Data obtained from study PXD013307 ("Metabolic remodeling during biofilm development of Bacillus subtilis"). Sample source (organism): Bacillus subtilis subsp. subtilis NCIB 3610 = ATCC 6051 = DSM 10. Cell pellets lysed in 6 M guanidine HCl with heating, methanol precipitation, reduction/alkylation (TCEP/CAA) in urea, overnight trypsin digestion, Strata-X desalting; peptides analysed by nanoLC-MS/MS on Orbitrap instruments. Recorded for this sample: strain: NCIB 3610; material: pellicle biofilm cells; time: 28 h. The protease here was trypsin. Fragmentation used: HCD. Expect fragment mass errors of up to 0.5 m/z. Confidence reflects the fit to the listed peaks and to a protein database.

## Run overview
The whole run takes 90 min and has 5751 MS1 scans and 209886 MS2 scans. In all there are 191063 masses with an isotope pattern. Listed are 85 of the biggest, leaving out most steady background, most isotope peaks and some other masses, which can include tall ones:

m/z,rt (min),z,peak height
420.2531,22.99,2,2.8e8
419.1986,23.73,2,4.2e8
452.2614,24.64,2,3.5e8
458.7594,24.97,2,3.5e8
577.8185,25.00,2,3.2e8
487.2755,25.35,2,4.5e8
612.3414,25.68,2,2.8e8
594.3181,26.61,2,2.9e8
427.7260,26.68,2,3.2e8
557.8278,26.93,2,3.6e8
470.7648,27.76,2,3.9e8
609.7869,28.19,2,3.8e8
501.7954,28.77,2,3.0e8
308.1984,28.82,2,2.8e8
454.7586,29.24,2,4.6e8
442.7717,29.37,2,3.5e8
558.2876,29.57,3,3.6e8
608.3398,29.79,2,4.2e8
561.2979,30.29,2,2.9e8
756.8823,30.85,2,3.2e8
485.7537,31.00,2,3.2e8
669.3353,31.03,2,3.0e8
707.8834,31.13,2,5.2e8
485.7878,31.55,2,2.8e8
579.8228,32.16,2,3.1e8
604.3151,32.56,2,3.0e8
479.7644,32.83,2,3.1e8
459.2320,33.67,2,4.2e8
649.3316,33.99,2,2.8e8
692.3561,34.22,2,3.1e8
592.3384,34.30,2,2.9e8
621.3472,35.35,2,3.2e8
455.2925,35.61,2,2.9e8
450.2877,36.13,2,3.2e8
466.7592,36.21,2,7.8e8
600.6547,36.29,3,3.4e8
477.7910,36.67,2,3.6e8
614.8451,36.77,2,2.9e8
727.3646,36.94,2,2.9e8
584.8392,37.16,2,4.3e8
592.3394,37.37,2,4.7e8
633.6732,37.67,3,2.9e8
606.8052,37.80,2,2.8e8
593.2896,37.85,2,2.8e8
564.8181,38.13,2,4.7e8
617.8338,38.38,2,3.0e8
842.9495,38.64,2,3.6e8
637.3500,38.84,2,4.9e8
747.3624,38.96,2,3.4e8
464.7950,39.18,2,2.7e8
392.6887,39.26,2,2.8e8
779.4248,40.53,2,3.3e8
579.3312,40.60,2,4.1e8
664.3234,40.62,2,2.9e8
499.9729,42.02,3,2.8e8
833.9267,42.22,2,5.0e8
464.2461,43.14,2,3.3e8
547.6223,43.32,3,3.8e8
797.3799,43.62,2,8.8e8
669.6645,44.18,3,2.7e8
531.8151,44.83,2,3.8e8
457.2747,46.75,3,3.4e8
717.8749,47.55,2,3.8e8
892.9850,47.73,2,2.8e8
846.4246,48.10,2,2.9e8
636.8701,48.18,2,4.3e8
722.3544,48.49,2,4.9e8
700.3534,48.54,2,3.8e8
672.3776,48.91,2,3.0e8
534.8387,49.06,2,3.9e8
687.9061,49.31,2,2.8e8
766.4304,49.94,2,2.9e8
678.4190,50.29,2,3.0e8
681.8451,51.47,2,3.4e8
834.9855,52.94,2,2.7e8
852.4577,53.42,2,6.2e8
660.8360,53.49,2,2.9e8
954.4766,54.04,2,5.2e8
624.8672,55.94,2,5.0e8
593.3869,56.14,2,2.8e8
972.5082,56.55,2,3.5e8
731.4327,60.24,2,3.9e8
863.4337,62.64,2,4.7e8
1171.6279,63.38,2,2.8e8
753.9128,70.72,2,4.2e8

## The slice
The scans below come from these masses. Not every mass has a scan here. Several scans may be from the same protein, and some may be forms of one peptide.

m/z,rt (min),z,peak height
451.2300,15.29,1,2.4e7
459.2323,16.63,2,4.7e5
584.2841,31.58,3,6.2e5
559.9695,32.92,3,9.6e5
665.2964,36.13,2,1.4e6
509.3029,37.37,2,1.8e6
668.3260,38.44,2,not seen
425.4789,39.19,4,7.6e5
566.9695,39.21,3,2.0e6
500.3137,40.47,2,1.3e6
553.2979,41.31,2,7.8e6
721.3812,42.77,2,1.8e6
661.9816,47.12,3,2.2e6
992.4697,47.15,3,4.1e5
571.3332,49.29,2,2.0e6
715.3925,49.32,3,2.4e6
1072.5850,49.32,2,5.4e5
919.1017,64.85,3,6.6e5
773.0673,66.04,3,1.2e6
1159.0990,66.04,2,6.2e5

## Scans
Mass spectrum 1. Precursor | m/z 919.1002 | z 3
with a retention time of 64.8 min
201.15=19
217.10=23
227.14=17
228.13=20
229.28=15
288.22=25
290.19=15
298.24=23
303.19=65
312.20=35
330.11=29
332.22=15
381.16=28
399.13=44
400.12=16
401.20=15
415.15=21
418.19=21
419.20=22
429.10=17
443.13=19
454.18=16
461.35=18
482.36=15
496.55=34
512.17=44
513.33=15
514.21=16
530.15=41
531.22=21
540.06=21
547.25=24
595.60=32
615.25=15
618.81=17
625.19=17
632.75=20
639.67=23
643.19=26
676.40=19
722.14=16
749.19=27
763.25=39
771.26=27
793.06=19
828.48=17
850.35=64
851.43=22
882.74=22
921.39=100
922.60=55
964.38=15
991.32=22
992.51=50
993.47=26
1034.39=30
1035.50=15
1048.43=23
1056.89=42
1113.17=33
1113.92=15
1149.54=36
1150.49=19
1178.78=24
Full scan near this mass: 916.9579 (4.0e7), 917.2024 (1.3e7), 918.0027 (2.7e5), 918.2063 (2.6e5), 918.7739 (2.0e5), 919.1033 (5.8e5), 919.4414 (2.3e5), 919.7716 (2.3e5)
Fragment annotation:
* 303.19 = y2
* 418.19 = y3
* 547.25 = y4
* 676.40 = y5
* 763.25 = y6
* 850.35 = y7
* 921.39 = y8
* 461.35 = y8++
* 1034.39 = y9
* 1149.54 = y10
* 632.75 = y11++
* 964.38 = y17++
* 992.51 = y18++
* 1056.89 = y19++
* 1113.17 = y20++
* 1178.78 = y21++
* 312.20 = b3
* 399.13 = b4
* 530.15 = b5
* 771.26 = b7
* 828.48 = b8
* 991.32 = b9
* 639.67 = b12++
* 381.16 = b4-H2O
* 512.17 = b5-H2O
* 615.25 = a6
* 643.19 = b6 or y17+++
* 400.12 = b4 M+1
* 513.33 = b5-H2O M+1
* 851.43 = y7 M+1
* 1035.50 = y9 M+1
* 1150.49 = y10 M+1
Proposed sequence: TPISMLQGYSEAIVDDIASSEEDRK as its M+1 isotope
Assignment confidence: medium, 75%
From: Sensor histidine kinase ResE (resE, P35164), if the peptide is right

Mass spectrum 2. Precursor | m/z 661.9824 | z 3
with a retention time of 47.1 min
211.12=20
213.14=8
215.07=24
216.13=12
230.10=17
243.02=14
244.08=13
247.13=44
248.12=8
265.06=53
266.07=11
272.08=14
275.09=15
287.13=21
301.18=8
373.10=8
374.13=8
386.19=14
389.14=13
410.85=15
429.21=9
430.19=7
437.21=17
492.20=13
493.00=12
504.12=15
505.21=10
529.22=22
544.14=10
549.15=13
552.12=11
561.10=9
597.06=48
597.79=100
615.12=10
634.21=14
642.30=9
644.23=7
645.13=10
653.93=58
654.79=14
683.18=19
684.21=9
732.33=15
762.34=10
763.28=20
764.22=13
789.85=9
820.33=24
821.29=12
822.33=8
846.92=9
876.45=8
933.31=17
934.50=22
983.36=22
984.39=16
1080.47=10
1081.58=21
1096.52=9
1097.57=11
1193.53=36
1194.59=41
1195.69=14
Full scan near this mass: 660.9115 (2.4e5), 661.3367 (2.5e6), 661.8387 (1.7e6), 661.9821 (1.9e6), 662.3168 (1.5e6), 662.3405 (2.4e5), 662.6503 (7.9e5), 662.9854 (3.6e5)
Fragment annotation:
* 437.21 = y3
* 552.12 = y4
* 683.18 = y5
* 820.33 = y6
* 410.85 = y6++
* 983.36 = y7
* 1096.52 = y8
* 1193.53 = y9
* 597.79 = y9++
* 653.93 = y10++
* 732.33 = y12++
* 789.85 = y13++
* 275.09 = b2-H2O
* 389.14 = b3-H2O
* 504.12 = b4-H2O
* 642.30 = b11-H2O++
* 265.06 = a2
* 763.28 = a7
* 492.20 = y7++ or b9-H2O++
* 684.21 = y5 M+1
* 821.29 = y6 M+1
* 984.39 = y7 M+1
Proposed sequence: EYNDGVLPLYHMDVYR
Assignment confidence: high, 99%
From: tRNA threonylcarbamoyladenosine biosynthesis protein TsaE (tsaE, O05515)

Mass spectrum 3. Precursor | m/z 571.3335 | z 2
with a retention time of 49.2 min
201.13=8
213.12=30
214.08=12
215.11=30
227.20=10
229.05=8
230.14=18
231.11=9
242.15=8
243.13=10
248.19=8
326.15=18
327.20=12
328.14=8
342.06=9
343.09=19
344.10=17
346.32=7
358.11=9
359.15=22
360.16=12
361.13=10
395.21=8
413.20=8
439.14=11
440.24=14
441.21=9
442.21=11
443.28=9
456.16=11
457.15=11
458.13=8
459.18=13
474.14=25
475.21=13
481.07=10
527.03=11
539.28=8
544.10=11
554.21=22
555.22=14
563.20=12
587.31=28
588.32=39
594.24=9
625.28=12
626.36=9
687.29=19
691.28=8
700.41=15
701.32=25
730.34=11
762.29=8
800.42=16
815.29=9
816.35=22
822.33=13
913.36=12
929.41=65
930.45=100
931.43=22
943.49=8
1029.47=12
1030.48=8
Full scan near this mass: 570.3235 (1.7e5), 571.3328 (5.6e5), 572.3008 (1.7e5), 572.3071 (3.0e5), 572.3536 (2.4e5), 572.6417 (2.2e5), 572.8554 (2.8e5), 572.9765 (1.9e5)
Fragment annotation:
* 359.15 = y3
* 474.14 = y4
* 587.31 = y5
* 700.41 = y6
* 815.29 = y7
* 929.41 = y8
* 213.12 = b2
* 442.21 = b4
* 229.05 = y2-NH3
* 456.16 = y4-H2O or y8-H2O++
Proposed sequence: LVNDLLDLAR
Assignment confidence: high, 99%
From: Sensor histidine kinase ResE (resE, P35164)

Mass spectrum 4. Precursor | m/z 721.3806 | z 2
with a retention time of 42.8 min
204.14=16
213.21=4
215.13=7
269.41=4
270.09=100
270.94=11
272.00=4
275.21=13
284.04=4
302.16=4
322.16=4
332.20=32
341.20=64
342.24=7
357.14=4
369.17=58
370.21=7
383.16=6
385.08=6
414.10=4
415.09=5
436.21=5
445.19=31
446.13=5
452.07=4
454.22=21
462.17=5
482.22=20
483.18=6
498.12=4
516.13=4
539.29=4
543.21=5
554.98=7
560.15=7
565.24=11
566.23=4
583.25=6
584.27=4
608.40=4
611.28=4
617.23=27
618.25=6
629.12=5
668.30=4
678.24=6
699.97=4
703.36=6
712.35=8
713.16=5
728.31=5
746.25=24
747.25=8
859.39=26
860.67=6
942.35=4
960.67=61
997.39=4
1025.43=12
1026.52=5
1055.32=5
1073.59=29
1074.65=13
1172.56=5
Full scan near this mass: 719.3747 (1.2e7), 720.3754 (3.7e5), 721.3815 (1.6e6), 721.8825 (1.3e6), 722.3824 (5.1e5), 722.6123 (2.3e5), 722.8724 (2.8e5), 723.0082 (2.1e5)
Fragment annotation:
* 204.14 = y2
* 275.21 = y3
* 332.20 = y4
* 445.19 = y5
* 560.15 = y6
* 617.23 = y7
* 746.25 = y8
* 859.39 = y9
* 960.67 = y10
* 1073.59 = y11
* 1172.56 = y12
* 270.09 = b3
* 369.17 = b4
* 482.22 = b5
* 583.25 = b6
* 997.39 = b10
* 543.21 = y6-NH3
* 728.31 = y8-H2O
* 565.24 = b6-H2O
* 341.20 = a4
* 454.22 = a5
* 712.35 = parent-H2O++
* 370.21 = b4 M+1
* 446.13 = y5 M+1
* 483.18 = b5 M+1
* 618.25 = y7 M+1
* 747.25 = y8 M+1
* 1074.65 = y11 M+1
Proposed sequence: PGDVLTLEGDLGAGK
Assignment confidence: high, 99%
From: tRNA threonylcarbamoyladenosine biosynthesis protein TsaE (tsaE, O05515)

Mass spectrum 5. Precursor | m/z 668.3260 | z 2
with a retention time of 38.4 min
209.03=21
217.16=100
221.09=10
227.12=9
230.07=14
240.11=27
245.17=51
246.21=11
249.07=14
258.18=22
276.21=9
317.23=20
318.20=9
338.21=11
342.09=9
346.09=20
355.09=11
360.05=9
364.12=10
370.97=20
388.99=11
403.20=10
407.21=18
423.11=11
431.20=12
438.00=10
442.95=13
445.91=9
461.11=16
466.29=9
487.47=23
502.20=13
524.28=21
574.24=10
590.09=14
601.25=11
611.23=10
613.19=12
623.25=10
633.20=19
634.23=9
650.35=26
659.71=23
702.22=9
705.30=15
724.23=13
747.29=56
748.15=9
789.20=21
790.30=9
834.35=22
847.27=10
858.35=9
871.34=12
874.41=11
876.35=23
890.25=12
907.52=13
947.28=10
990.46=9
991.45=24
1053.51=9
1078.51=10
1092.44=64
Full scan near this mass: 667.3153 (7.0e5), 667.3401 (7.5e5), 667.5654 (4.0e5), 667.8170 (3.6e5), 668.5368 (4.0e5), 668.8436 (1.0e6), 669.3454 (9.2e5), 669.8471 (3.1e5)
Fragment annotation:
* 360.05 = y3
* 574.24 = y5
* 705.30 = y6
* 834.35 = y7
* 947.28 = y8
* 1078.51 = y9
* 258.18 = b2
* 388.99 = b3
* 502.20 = b4
* 342.09 = y3-H2O
* 240.11 = b2-H2O
* 370.97 = b3-H2O
* 613.19 = b5-H2O
* 230.07 = a2
Proposed sequence: EQMIEMTLQGR
Assignment confidence: medium, 80%
From: Sensor histidine kinase ResE (resE, P35164), if the peptide is right

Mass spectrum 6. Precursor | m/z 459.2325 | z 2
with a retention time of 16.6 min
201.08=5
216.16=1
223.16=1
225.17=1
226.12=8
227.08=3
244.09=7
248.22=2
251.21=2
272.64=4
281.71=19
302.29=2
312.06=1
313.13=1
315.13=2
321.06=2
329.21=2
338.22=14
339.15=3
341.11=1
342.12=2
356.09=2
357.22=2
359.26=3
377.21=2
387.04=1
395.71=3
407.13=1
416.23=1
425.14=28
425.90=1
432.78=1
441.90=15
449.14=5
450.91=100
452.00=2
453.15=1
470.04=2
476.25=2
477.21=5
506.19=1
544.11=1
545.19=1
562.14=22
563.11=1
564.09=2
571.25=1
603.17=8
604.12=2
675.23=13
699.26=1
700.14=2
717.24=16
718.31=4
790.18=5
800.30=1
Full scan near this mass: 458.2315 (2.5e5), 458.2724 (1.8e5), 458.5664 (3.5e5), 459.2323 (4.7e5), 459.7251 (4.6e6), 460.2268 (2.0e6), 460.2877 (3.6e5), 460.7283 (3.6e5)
Fragment annotation:
* 603.17 = y5
* 717.24 = y6
* 201.08 = b2
* 700.14 = y6-NH3
* 604.12 = y5 M+1
* 718.31 = y6 M+1
Proposed sequence: TVNPEETK
Assignment confidence: high, 98%
From: tRNA threonylcarbamoyladenosine biosynthesis protein TsaE (tsaE, O05515)

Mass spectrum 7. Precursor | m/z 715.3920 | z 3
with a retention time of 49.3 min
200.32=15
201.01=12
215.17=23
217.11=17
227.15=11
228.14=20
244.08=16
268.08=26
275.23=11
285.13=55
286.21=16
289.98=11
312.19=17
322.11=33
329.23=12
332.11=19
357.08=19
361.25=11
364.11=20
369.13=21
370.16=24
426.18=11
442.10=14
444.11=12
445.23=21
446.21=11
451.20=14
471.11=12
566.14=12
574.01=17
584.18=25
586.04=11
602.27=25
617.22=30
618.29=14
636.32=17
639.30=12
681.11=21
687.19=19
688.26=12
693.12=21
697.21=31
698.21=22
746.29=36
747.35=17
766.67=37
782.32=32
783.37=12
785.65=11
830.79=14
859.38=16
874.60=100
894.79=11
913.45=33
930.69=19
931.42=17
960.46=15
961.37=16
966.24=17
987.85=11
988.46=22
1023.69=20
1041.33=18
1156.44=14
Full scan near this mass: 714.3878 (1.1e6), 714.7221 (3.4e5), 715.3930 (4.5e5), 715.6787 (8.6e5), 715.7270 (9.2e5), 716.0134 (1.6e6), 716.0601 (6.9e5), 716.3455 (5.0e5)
Compared with scan 4, this peptide measures about 702.41 Da heavier. The peaks in common include that scan's y3, y4, y5, y7, y8, y9 and y10.
Fragment annotation:
* 275.23 = y3
* 332.11 = y4
* 445.23 = y5
* 617.22 = y7
* 746.29 = y8
* 859.38 = y9
* 960.46 = y10
* 785.65 = y16++
* 215.17 = b2
* 357.08 = b4
* 268.08 = b3-H2O
* 782.32 = b8-H2O
* 618.29 = y7 M+1
* 747.35 = y8 M+1
Proposed sequence: LTAAFAKPGDVLTLEGDLGAGK
Assignment confidence: high, 99%
From: tRNA threonylcarbamoyladenosine biosynthesis protein TsaE (tsaE, O05515)

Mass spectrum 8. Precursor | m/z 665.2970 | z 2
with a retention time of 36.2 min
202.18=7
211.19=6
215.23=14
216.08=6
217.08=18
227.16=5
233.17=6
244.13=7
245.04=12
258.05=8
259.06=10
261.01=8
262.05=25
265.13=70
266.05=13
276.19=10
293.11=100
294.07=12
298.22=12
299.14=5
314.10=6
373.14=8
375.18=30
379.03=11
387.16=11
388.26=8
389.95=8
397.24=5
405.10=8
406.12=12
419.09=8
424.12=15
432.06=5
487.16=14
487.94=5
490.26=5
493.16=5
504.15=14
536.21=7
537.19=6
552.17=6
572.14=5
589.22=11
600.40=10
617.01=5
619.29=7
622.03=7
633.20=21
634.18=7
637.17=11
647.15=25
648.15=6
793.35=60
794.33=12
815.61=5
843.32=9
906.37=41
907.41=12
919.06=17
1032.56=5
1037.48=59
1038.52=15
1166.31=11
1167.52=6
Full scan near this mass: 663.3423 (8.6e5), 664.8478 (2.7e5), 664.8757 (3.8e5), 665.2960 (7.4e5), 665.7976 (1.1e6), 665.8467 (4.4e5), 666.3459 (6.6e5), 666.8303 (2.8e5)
Fragment annotation:
* 262.05 = y2
* 375.18 = y3
* 504.15 = y4
* 633.20 = y5
* 793.35 = y6
* 397.24 = y6++
* 906.37 = y7
* 1037.48 = y8
* 293.11 = b2
* 424.12 = b3
* 537.19 = b4
* 244.13 = y2-H2O
* 245.04 = y2-NH3
* 487.16 = y4-NH3
* 406.12 = b3-H2O
* 265.13 = a2
* 634.18 = y5 M+1
* 794.33 = y6 M+1
* 907.41 = y7 M+1
* 1038.52 = y8 M+1
Proposed sequence: YEMLC(cam)EELSR
Assignment confidence: high, 99%
From: tRNA threonylcarbamoyladenosine biosynthesis protein TsaE (tsaE, O05515)

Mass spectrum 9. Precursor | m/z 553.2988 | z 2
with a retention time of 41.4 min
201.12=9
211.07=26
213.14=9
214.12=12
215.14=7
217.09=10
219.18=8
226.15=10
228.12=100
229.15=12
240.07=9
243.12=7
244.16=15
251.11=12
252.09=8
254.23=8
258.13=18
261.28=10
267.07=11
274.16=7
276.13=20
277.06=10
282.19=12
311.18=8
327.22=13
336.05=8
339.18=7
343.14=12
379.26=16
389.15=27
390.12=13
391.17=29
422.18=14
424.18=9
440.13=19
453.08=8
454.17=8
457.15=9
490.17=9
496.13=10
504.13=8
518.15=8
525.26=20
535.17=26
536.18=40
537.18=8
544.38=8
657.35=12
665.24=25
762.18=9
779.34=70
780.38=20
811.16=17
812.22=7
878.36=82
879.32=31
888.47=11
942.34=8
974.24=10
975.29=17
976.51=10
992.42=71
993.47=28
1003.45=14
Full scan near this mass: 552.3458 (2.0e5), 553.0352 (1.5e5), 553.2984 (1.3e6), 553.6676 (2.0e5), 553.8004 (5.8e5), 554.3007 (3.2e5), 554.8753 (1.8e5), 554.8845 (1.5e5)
Fragment annotation:
* 276.13 = y2
* 389.15 = y3
* 536.18 = y4
* 665.24 = y5
* 779.34 = y6
* 878.36 = y7
* 992.42 = y8
* 228.12 = b2
* 327.22 = b3
* 518.15 = y4-H2O
* 211.07 = b2-NH3
* 424.18 = b4-NH3
* 942.34 = b8-NH3
* 544.38 = parent-H2O++
* 537.18 = y4 M+1
* 780.38 = y6 M+1
* 879.32 = y7 M+1
* 993.47 = y8 M+1
Proposed sequence: INVNEFLEK
Assignment confidence: high, 99%
From: Sensor histidine kinase ResE (resE, P35164)

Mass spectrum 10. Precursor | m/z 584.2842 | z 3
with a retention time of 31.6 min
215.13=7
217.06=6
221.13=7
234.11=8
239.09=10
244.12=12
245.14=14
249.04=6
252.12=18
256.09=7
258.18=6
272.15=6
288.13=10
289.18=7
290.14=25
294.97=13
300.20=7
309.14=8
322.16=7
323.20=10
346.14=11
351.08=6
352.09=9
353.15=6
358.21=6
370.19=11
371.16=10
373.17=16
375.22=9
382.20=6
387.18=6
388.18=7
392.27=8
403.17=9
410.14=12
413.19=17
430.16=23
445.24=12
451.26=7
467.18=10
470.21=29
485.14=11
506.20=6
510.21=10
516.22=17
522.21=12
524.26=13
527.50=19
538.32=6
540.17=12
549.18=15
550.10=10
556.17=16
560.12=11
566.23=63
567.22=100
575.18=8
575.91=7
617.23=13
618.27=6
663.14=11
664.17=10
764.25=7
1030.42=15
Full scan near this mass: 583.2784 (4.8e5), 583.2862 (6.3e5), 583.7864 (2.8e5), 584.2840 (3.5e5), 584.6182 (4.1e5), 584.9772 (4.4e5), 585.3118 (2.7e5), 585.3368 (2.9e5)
Fragment annotation:
* 346.14 = y3
* 445.24 = y4
* 516.22 = y5
* 617.23 = y6
* 309.14 = y6++
* 764.25 = y7
* 244.12 = b3
* 387.18 = b7++
* 272.15 = y2-NH3
* 470.21 = b5-H2O
* 485.14 = b9-H2O++
Proposed sequence: AGDDEREITFTAVGNR
Assignment confidence: high, 99%
From: tRNA threonylcarbamoyladenosine biosynthesis protein TsaE (tsaE, O05515)

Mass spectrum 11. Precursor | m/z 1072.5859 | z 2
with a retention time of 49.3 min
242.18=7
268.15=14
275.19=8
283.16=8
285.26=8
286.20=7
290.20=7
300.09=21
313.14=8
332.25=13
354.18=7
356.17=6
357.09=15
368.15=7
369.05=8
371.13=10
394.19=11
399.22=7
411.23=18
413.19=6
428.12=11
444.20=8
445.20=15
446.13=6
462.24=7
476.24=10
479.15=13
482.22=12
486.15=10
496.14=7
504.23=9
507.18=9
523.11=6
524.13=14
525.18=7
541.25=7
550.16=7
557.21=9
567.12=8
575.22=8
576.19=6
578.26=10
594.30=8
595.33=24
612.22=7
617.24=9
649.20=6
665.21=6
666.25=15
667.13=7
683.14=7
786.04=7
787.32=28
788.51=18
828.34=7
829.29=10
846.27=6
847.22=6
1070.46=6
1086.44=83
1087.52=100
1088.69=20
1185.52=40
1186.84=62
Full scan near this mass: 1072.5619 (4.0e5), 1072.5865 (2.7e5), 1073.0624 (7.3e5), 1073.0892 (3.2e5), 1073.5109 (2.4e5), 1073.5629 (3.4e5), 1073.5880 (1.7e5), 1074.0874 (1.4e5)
The same neutral mass as scan 7, in a different charge state and at about the same time. The peaks in common include scan 7's b4, y3, y4, y5 and y7.
Fragment annotation:
* 275.19 = y3
* 332.25 = y4
* 445.20 = y5
* 617.24 = y7
* 357.09 = b4
* 504.23 = b5
* 575.22 = b6
* 428.12 = y5-NH3
* 268.15 = b3-H2O
* 486.15 = b5-H2O
* 557.21 = b6-H2O
* 476.24 = a5
* 829.29 = a9
* 446.13 = y5 M+1
Proposed sequence: LTAAFAKPGDVLTLEGDLGAGK
Assignment confidence: fairly high, 90%
From: tRNA threonylcarbamoyladenosine biosynthesis protein TsaE (tsaE, O05515)

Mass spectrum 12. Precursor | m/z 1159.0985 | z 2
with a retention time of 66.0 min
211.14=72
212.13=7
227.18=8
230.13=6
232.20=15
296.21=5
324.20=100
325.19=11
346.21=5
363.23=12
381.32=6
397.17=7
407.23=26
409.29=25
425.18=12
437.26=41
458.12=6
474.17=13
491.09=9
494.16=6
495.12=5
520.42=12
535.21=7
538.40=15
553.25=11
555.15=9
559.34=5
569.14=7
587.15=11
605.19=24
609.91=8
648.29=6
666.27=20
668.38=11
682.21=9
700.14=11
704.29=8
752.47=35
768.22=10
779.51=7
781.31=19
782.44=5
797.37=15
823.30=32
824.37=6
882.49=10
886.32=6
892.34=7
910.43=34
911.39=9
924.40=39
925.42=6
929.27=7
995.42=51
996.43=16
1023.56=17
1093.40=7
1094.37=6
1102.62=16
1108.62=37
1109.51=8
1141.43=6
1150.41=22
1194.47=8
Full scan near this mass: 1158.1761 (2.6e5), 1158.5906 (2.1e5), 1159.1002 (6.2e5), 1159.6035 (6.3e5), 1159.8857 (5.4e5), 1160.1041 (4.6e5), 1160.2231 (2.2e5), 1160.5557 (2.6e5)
Fragment annotation:
* 232.20 = y2
* 363.23 = y3
* 491.09 = y4
* 605.19 = y5
* 752.47 = y6
* 823.30 = y7
* 924.40 = y8
* 995.42 = y9
* 1108.62 = y10
* 555.15 = y10++
* 704.29 = y13++
* 1102.62 = y20++
* 211.14 = b2
* 324.20 = b3
* 437.26 = b4
* 538.40 = b5
* 666.27 = b6
* 781.31 = b7
* 910.43 = b8
* 1023.56 = b9
* 346.21 = y3-NH3
* 474.17 = y4-NH3
* 587.15 = y5-H2O
* 520.42 = b5-H2O
* 648.29 = b6-H2O
* 892.34 = b8-H2O
* 296.21 = a3
* 409.29 = a4
* 882.49 = a8
* 1150.41 = parent-H2O++
* 782.44 = b7 M+1
* 824.37 = y7 M+1
* 911.39 = b8 M+1
* 925.42 = y8 M+1
* 996.43 = y9 M+1
* 1109.51 = y10 M+1
Proposed sequence: IPILTQDEIGELATAFNQMGR
Assignment confidence: high, 99%
From: Sensor histidine kinase ResE (resE, P35164)

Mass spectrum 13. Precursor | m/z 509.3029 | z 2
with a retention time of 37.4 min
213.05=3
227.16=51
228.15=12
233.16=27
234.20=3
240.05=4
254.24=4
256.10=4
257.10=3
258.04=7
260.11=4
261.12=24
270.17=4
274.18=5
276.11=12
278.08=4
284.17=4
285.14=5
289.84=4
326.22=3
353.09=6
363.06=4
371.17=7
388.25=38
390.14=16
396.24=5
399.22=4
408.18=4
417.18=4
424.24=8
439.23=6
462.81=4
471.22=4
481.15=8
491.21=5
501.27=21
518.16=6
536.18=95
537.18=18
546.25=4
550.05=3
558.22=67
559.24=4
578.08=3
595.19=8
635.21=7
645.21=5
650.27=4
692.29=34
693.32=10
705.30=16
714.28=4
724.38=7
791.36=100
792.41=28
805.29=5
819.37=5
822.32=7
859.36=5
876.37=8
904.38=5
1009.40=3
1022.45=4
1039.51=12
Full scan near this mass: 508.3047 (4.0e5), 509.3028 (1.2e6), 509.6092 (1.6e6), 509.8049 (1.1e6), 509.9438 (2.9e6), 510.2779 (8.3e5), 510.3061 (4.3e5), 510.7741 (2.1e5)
Fragment annotation:
* 276.11 = y2
* 439.23 = y3
* 536.18 = y4
* 635.21 = y5
* 692.29 = y6
* 791.36 = y7
* 904.38 = y8
* 227.16 = b2
* 326.22 = b3
* 258.04 = y2-H2O
* 518.16 = y4-H2O
* 724.38 = b7-H2O
* 501.27 = parent-NH3++
* 537.18 = y4 M+1
* 693.32 = y6 M+1
* 792.41 = y7 M+1
Proposed sequence: LIVGVPYEK
Assignment confidence: high, 99%
From: Sensor histidine kinase ResE (resE, P35164)

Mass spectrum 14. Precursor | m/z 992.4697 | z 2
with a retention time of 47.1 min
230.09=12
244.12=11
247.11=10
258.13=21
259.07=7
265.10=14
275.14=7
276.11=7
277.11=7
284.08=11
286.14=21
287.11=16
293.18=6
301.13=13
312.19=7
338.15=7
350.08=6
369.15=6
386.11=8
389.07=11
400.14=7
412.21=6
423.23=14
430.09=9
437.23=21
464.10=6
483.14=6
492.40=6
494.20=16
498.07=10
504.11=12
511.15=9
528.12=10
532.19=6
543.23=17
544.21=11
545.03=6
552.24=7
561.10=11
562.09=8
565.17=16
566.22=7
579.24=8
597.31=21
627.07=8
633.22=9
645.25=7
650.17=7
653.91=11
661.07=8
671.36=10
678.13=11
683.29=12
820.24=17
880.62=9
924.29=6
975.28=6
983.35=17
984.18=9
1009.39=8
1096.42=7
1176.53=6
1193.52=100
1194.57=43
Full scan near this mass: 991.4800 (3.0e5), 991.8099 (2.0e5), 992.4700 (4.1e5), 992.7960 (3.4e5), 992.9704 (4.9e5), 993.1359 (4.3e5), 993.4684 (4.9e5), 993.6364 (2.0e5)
Same neutral mass as scan 2, at another charge and at about the same time. The peaks in common include scan 2's y4, y5, y6, y7, y8, y9, y9++ and y10++.
Fragment annotation:
* 338.15 = y2
* 437.23 = y3
* 552.24 = y4
* 683.29 = y5
* 820.24 = y6
* 983.35 = y7
* 1096.42 = y8
* 1193.52 = y9
* 597.31 = y9++
* 653.91 = y10++
* 293.18 = b2
* 579.24 = b5
* 678.13 = b6
* 1176.53 = y9-NH3
* 275.14 = b2-H2O
* 389.07 = b3-H2O
* 504.11 = b4-H2O
* 561.10 = b5-H2O
* 661.07 = b6-NH3
* 265.10 = a2
* 494.20 = a4
* 650.17 = a6
* 984.18 = y7 M+1
* 1194.57 = y9 M+1
Proposed sequence: EYNDGVLPLYHMDVYR
Assignment confidence: high, 99%
From: tRNA threonylcarbamoyladenosine biosynthesis protein TsaE (tsaE, O05515)

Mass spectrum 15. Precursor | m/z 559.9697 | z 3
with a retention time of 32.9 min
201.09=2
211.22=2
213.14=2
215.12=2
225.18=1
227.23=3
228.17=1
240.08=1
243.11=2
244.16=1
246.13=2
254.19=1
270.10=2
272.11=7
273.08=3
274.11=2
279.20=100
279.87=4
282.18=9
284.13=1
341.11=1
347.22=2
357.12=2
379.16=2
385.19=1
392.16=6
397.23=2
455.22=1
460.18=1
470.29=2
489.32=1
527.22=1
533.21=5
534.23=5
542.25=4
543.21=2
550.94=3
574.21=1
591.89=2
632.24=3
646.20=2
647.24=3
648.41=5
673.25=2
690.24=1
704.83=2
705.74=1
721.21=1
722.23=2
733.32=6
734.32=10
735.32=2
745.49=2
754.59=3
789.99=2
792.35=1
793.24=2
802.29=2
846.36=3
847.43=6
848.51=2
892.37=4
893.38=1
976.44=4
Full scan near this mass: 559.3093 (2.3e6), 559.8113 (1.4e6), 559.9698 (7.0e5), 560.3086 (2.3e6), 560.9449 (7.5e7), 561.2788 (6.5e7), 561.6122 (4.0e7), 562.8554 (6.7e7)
Fragment annotation:
* 279.87 = y5++
* 802.29 = y7
* 648.41 = y11++
* 704.83 = y12++
* 754.59 = y13++
* 789.99 = y14++
Proposed sequence: VAVILENHEDQALAR
Assignment confidence: fairly high, 90%
From: Sensor histidine kinase ResE (resE, P35164)

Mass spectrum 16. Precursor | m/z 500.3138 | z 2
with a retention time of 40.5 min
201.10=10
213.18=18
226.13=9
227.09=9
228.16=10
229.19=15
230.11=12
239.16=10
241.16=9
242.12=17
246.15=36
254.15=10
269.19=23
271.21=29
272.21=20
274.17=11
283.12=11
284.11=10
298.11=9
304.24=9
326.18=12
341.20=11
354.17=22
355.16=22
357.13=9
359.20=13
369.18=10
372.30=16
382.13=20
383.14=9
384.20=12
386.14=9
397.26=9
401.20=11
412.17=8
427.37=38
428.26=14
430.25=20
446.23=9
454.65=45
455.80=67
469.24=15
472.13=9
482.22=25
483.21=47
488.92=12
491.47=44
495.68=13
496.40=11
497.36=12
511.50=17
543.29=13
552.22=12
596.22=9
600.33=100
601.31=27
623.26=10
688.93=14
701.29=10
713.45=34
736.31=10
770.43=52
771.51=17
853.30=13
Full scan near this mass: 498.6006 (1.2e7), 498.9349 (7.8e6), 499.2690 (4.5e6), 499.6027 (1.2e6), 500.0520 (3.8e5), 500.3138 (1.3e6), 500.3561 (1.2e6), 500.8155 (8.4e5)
Fragment annotation:
* 246.15 = y2
* 359.20 = y3
* 430.25 = y4
* 543.29 = y5
* 600.33 = y6
* 713.45 = y7
* 770.43 = y8
* 230.11 = b3
* 228.16 = y2-H2O
* 341.20 = y3-H2O
* 382.13 = b5-H2O
* 552.22 = b7-H2O
* 623.26 = b8-H2O
* 491.47 = parent-H2O++
* 601.31 = y6 M+1
* 771.51 = y8 M+1
Proposed sequence: AGTGLGLAIVK
Assignment confidence: high, 99%
From: Sensor histidine kinase ResE (resE, P35164)

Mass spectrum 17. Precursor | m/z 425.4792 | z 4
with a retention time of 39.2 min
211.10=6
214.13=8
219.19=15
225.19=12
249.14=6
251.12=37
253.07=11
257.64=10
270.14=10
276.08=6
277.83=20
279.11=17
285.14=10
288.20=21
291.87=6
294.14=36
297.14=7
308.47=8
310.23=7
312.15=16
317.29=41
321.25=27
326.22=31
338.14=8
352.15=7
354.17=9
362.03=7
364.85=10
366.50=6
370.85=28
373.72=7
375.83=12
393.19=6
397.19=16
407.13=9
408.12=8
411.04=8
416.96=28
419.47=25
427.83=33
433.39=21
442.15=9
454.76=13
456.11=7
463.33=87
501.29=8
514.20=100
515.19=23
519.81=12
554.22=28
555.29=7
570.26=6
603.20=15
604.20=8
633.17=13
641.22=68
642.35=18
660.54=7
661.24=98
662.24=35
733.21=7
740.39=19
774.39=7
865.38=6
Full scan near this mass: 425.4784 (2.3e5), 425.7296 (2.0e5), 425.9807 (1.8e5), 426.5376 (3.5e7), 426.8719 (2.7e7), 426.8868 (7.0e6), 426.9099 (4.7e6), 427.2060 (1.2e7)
Fragment annotation:
* 288.20 = y2
* 554.22 = y4
* 641.22 = y5
* 321.25 = y5++
* 740.39 = y6
* 370.85 = y6++
* 427.83 = y7++
* 463.33 = y8++
* 519.81 = y9++
* 270.14 = b2
* 514.20 = b4
* 257.64 = b4++
* 661.24 = b5
* 774.39 = b6
* 253.07 = b2-NH3
* 515.19 = b4 M+1
* 555.29 = y4 M+1
* 642.35 = y5 M+1
* 662.24 = b5 M+1
Proposed sequence: LREDFIANVSHELR
Assignment confidence: high, 99%
From: Sensor histidine kinase ResE (resE, P35164)

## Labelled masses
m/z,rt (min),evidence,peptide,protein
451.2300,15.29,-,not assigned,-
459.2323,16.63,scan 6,TVNPEETK,tsaE
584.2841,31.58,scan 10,AGDDEREITFTAVGNR,tsaE
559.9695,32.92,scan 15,VAVILENHEDQALAR,resE
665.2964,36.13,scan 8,YEMLC(cam)EELSR,tsaE
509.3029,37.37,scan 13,LIVGVPYEK,resE
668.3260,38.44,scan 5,EQMIEMTLQGR (uncertain),"resE, if the peptide is right"
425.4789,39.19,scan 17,LREDFIANVSHELR,resE
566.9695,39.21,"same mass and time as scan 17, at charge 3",LREDFIANVSHELR,resE
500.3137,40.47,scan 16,AGTGLGLAIVK,resE
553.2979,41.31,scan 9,INVNEFLEK,resE
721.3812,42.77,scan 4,PGDVLTLEGDLGAGK,tsaE
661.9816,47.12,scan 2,EYNDGVLPLYHMDVYR,tsaE
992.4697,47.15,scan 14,EYNDGVLPLYHMDVYR,tsaE
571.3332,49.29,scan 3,LVNDLLDLAR,resE
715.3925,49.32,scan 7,LTAAFAKPGDVLTLEGDLGAGK,tsaE
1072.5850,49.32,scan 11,LTAAFAKPGDVLTLEGDLGAGK,tsaE
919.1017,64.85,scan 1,TPISMLQGYSEAIVDDIASSEEDRK as its M+1 isotope (uncertain),"resE, if the peptide is right"
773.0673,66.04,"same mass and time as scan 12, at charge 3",IPILTQDEIGELATAFNQMGR,resE
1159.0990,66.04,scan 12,IPILTQDEIGELATAFNQMGR,resE

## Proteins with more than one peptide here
- Scans 2, 4, 6, 7, 8, 10, 11 and 14: 6 peptides of tRNA threonylcarbamoyladenosine biosynthesis protein TsaE (tsaE, O05515). These scans cover residues 8-15, 20-41, 68-83 and 127-152 of its 158 residues.
- Scans 3, 9, 12, 13, 15, 16 and 17: 7 peptides of Sensor histidine kinase ResE (resE, P35164). These scans cover residues 53-67, 139-147, 219-239, 364-377, 418-427, 440-448 and 549-559 of its 589 residues. Scans 1 and 5 may belong here too.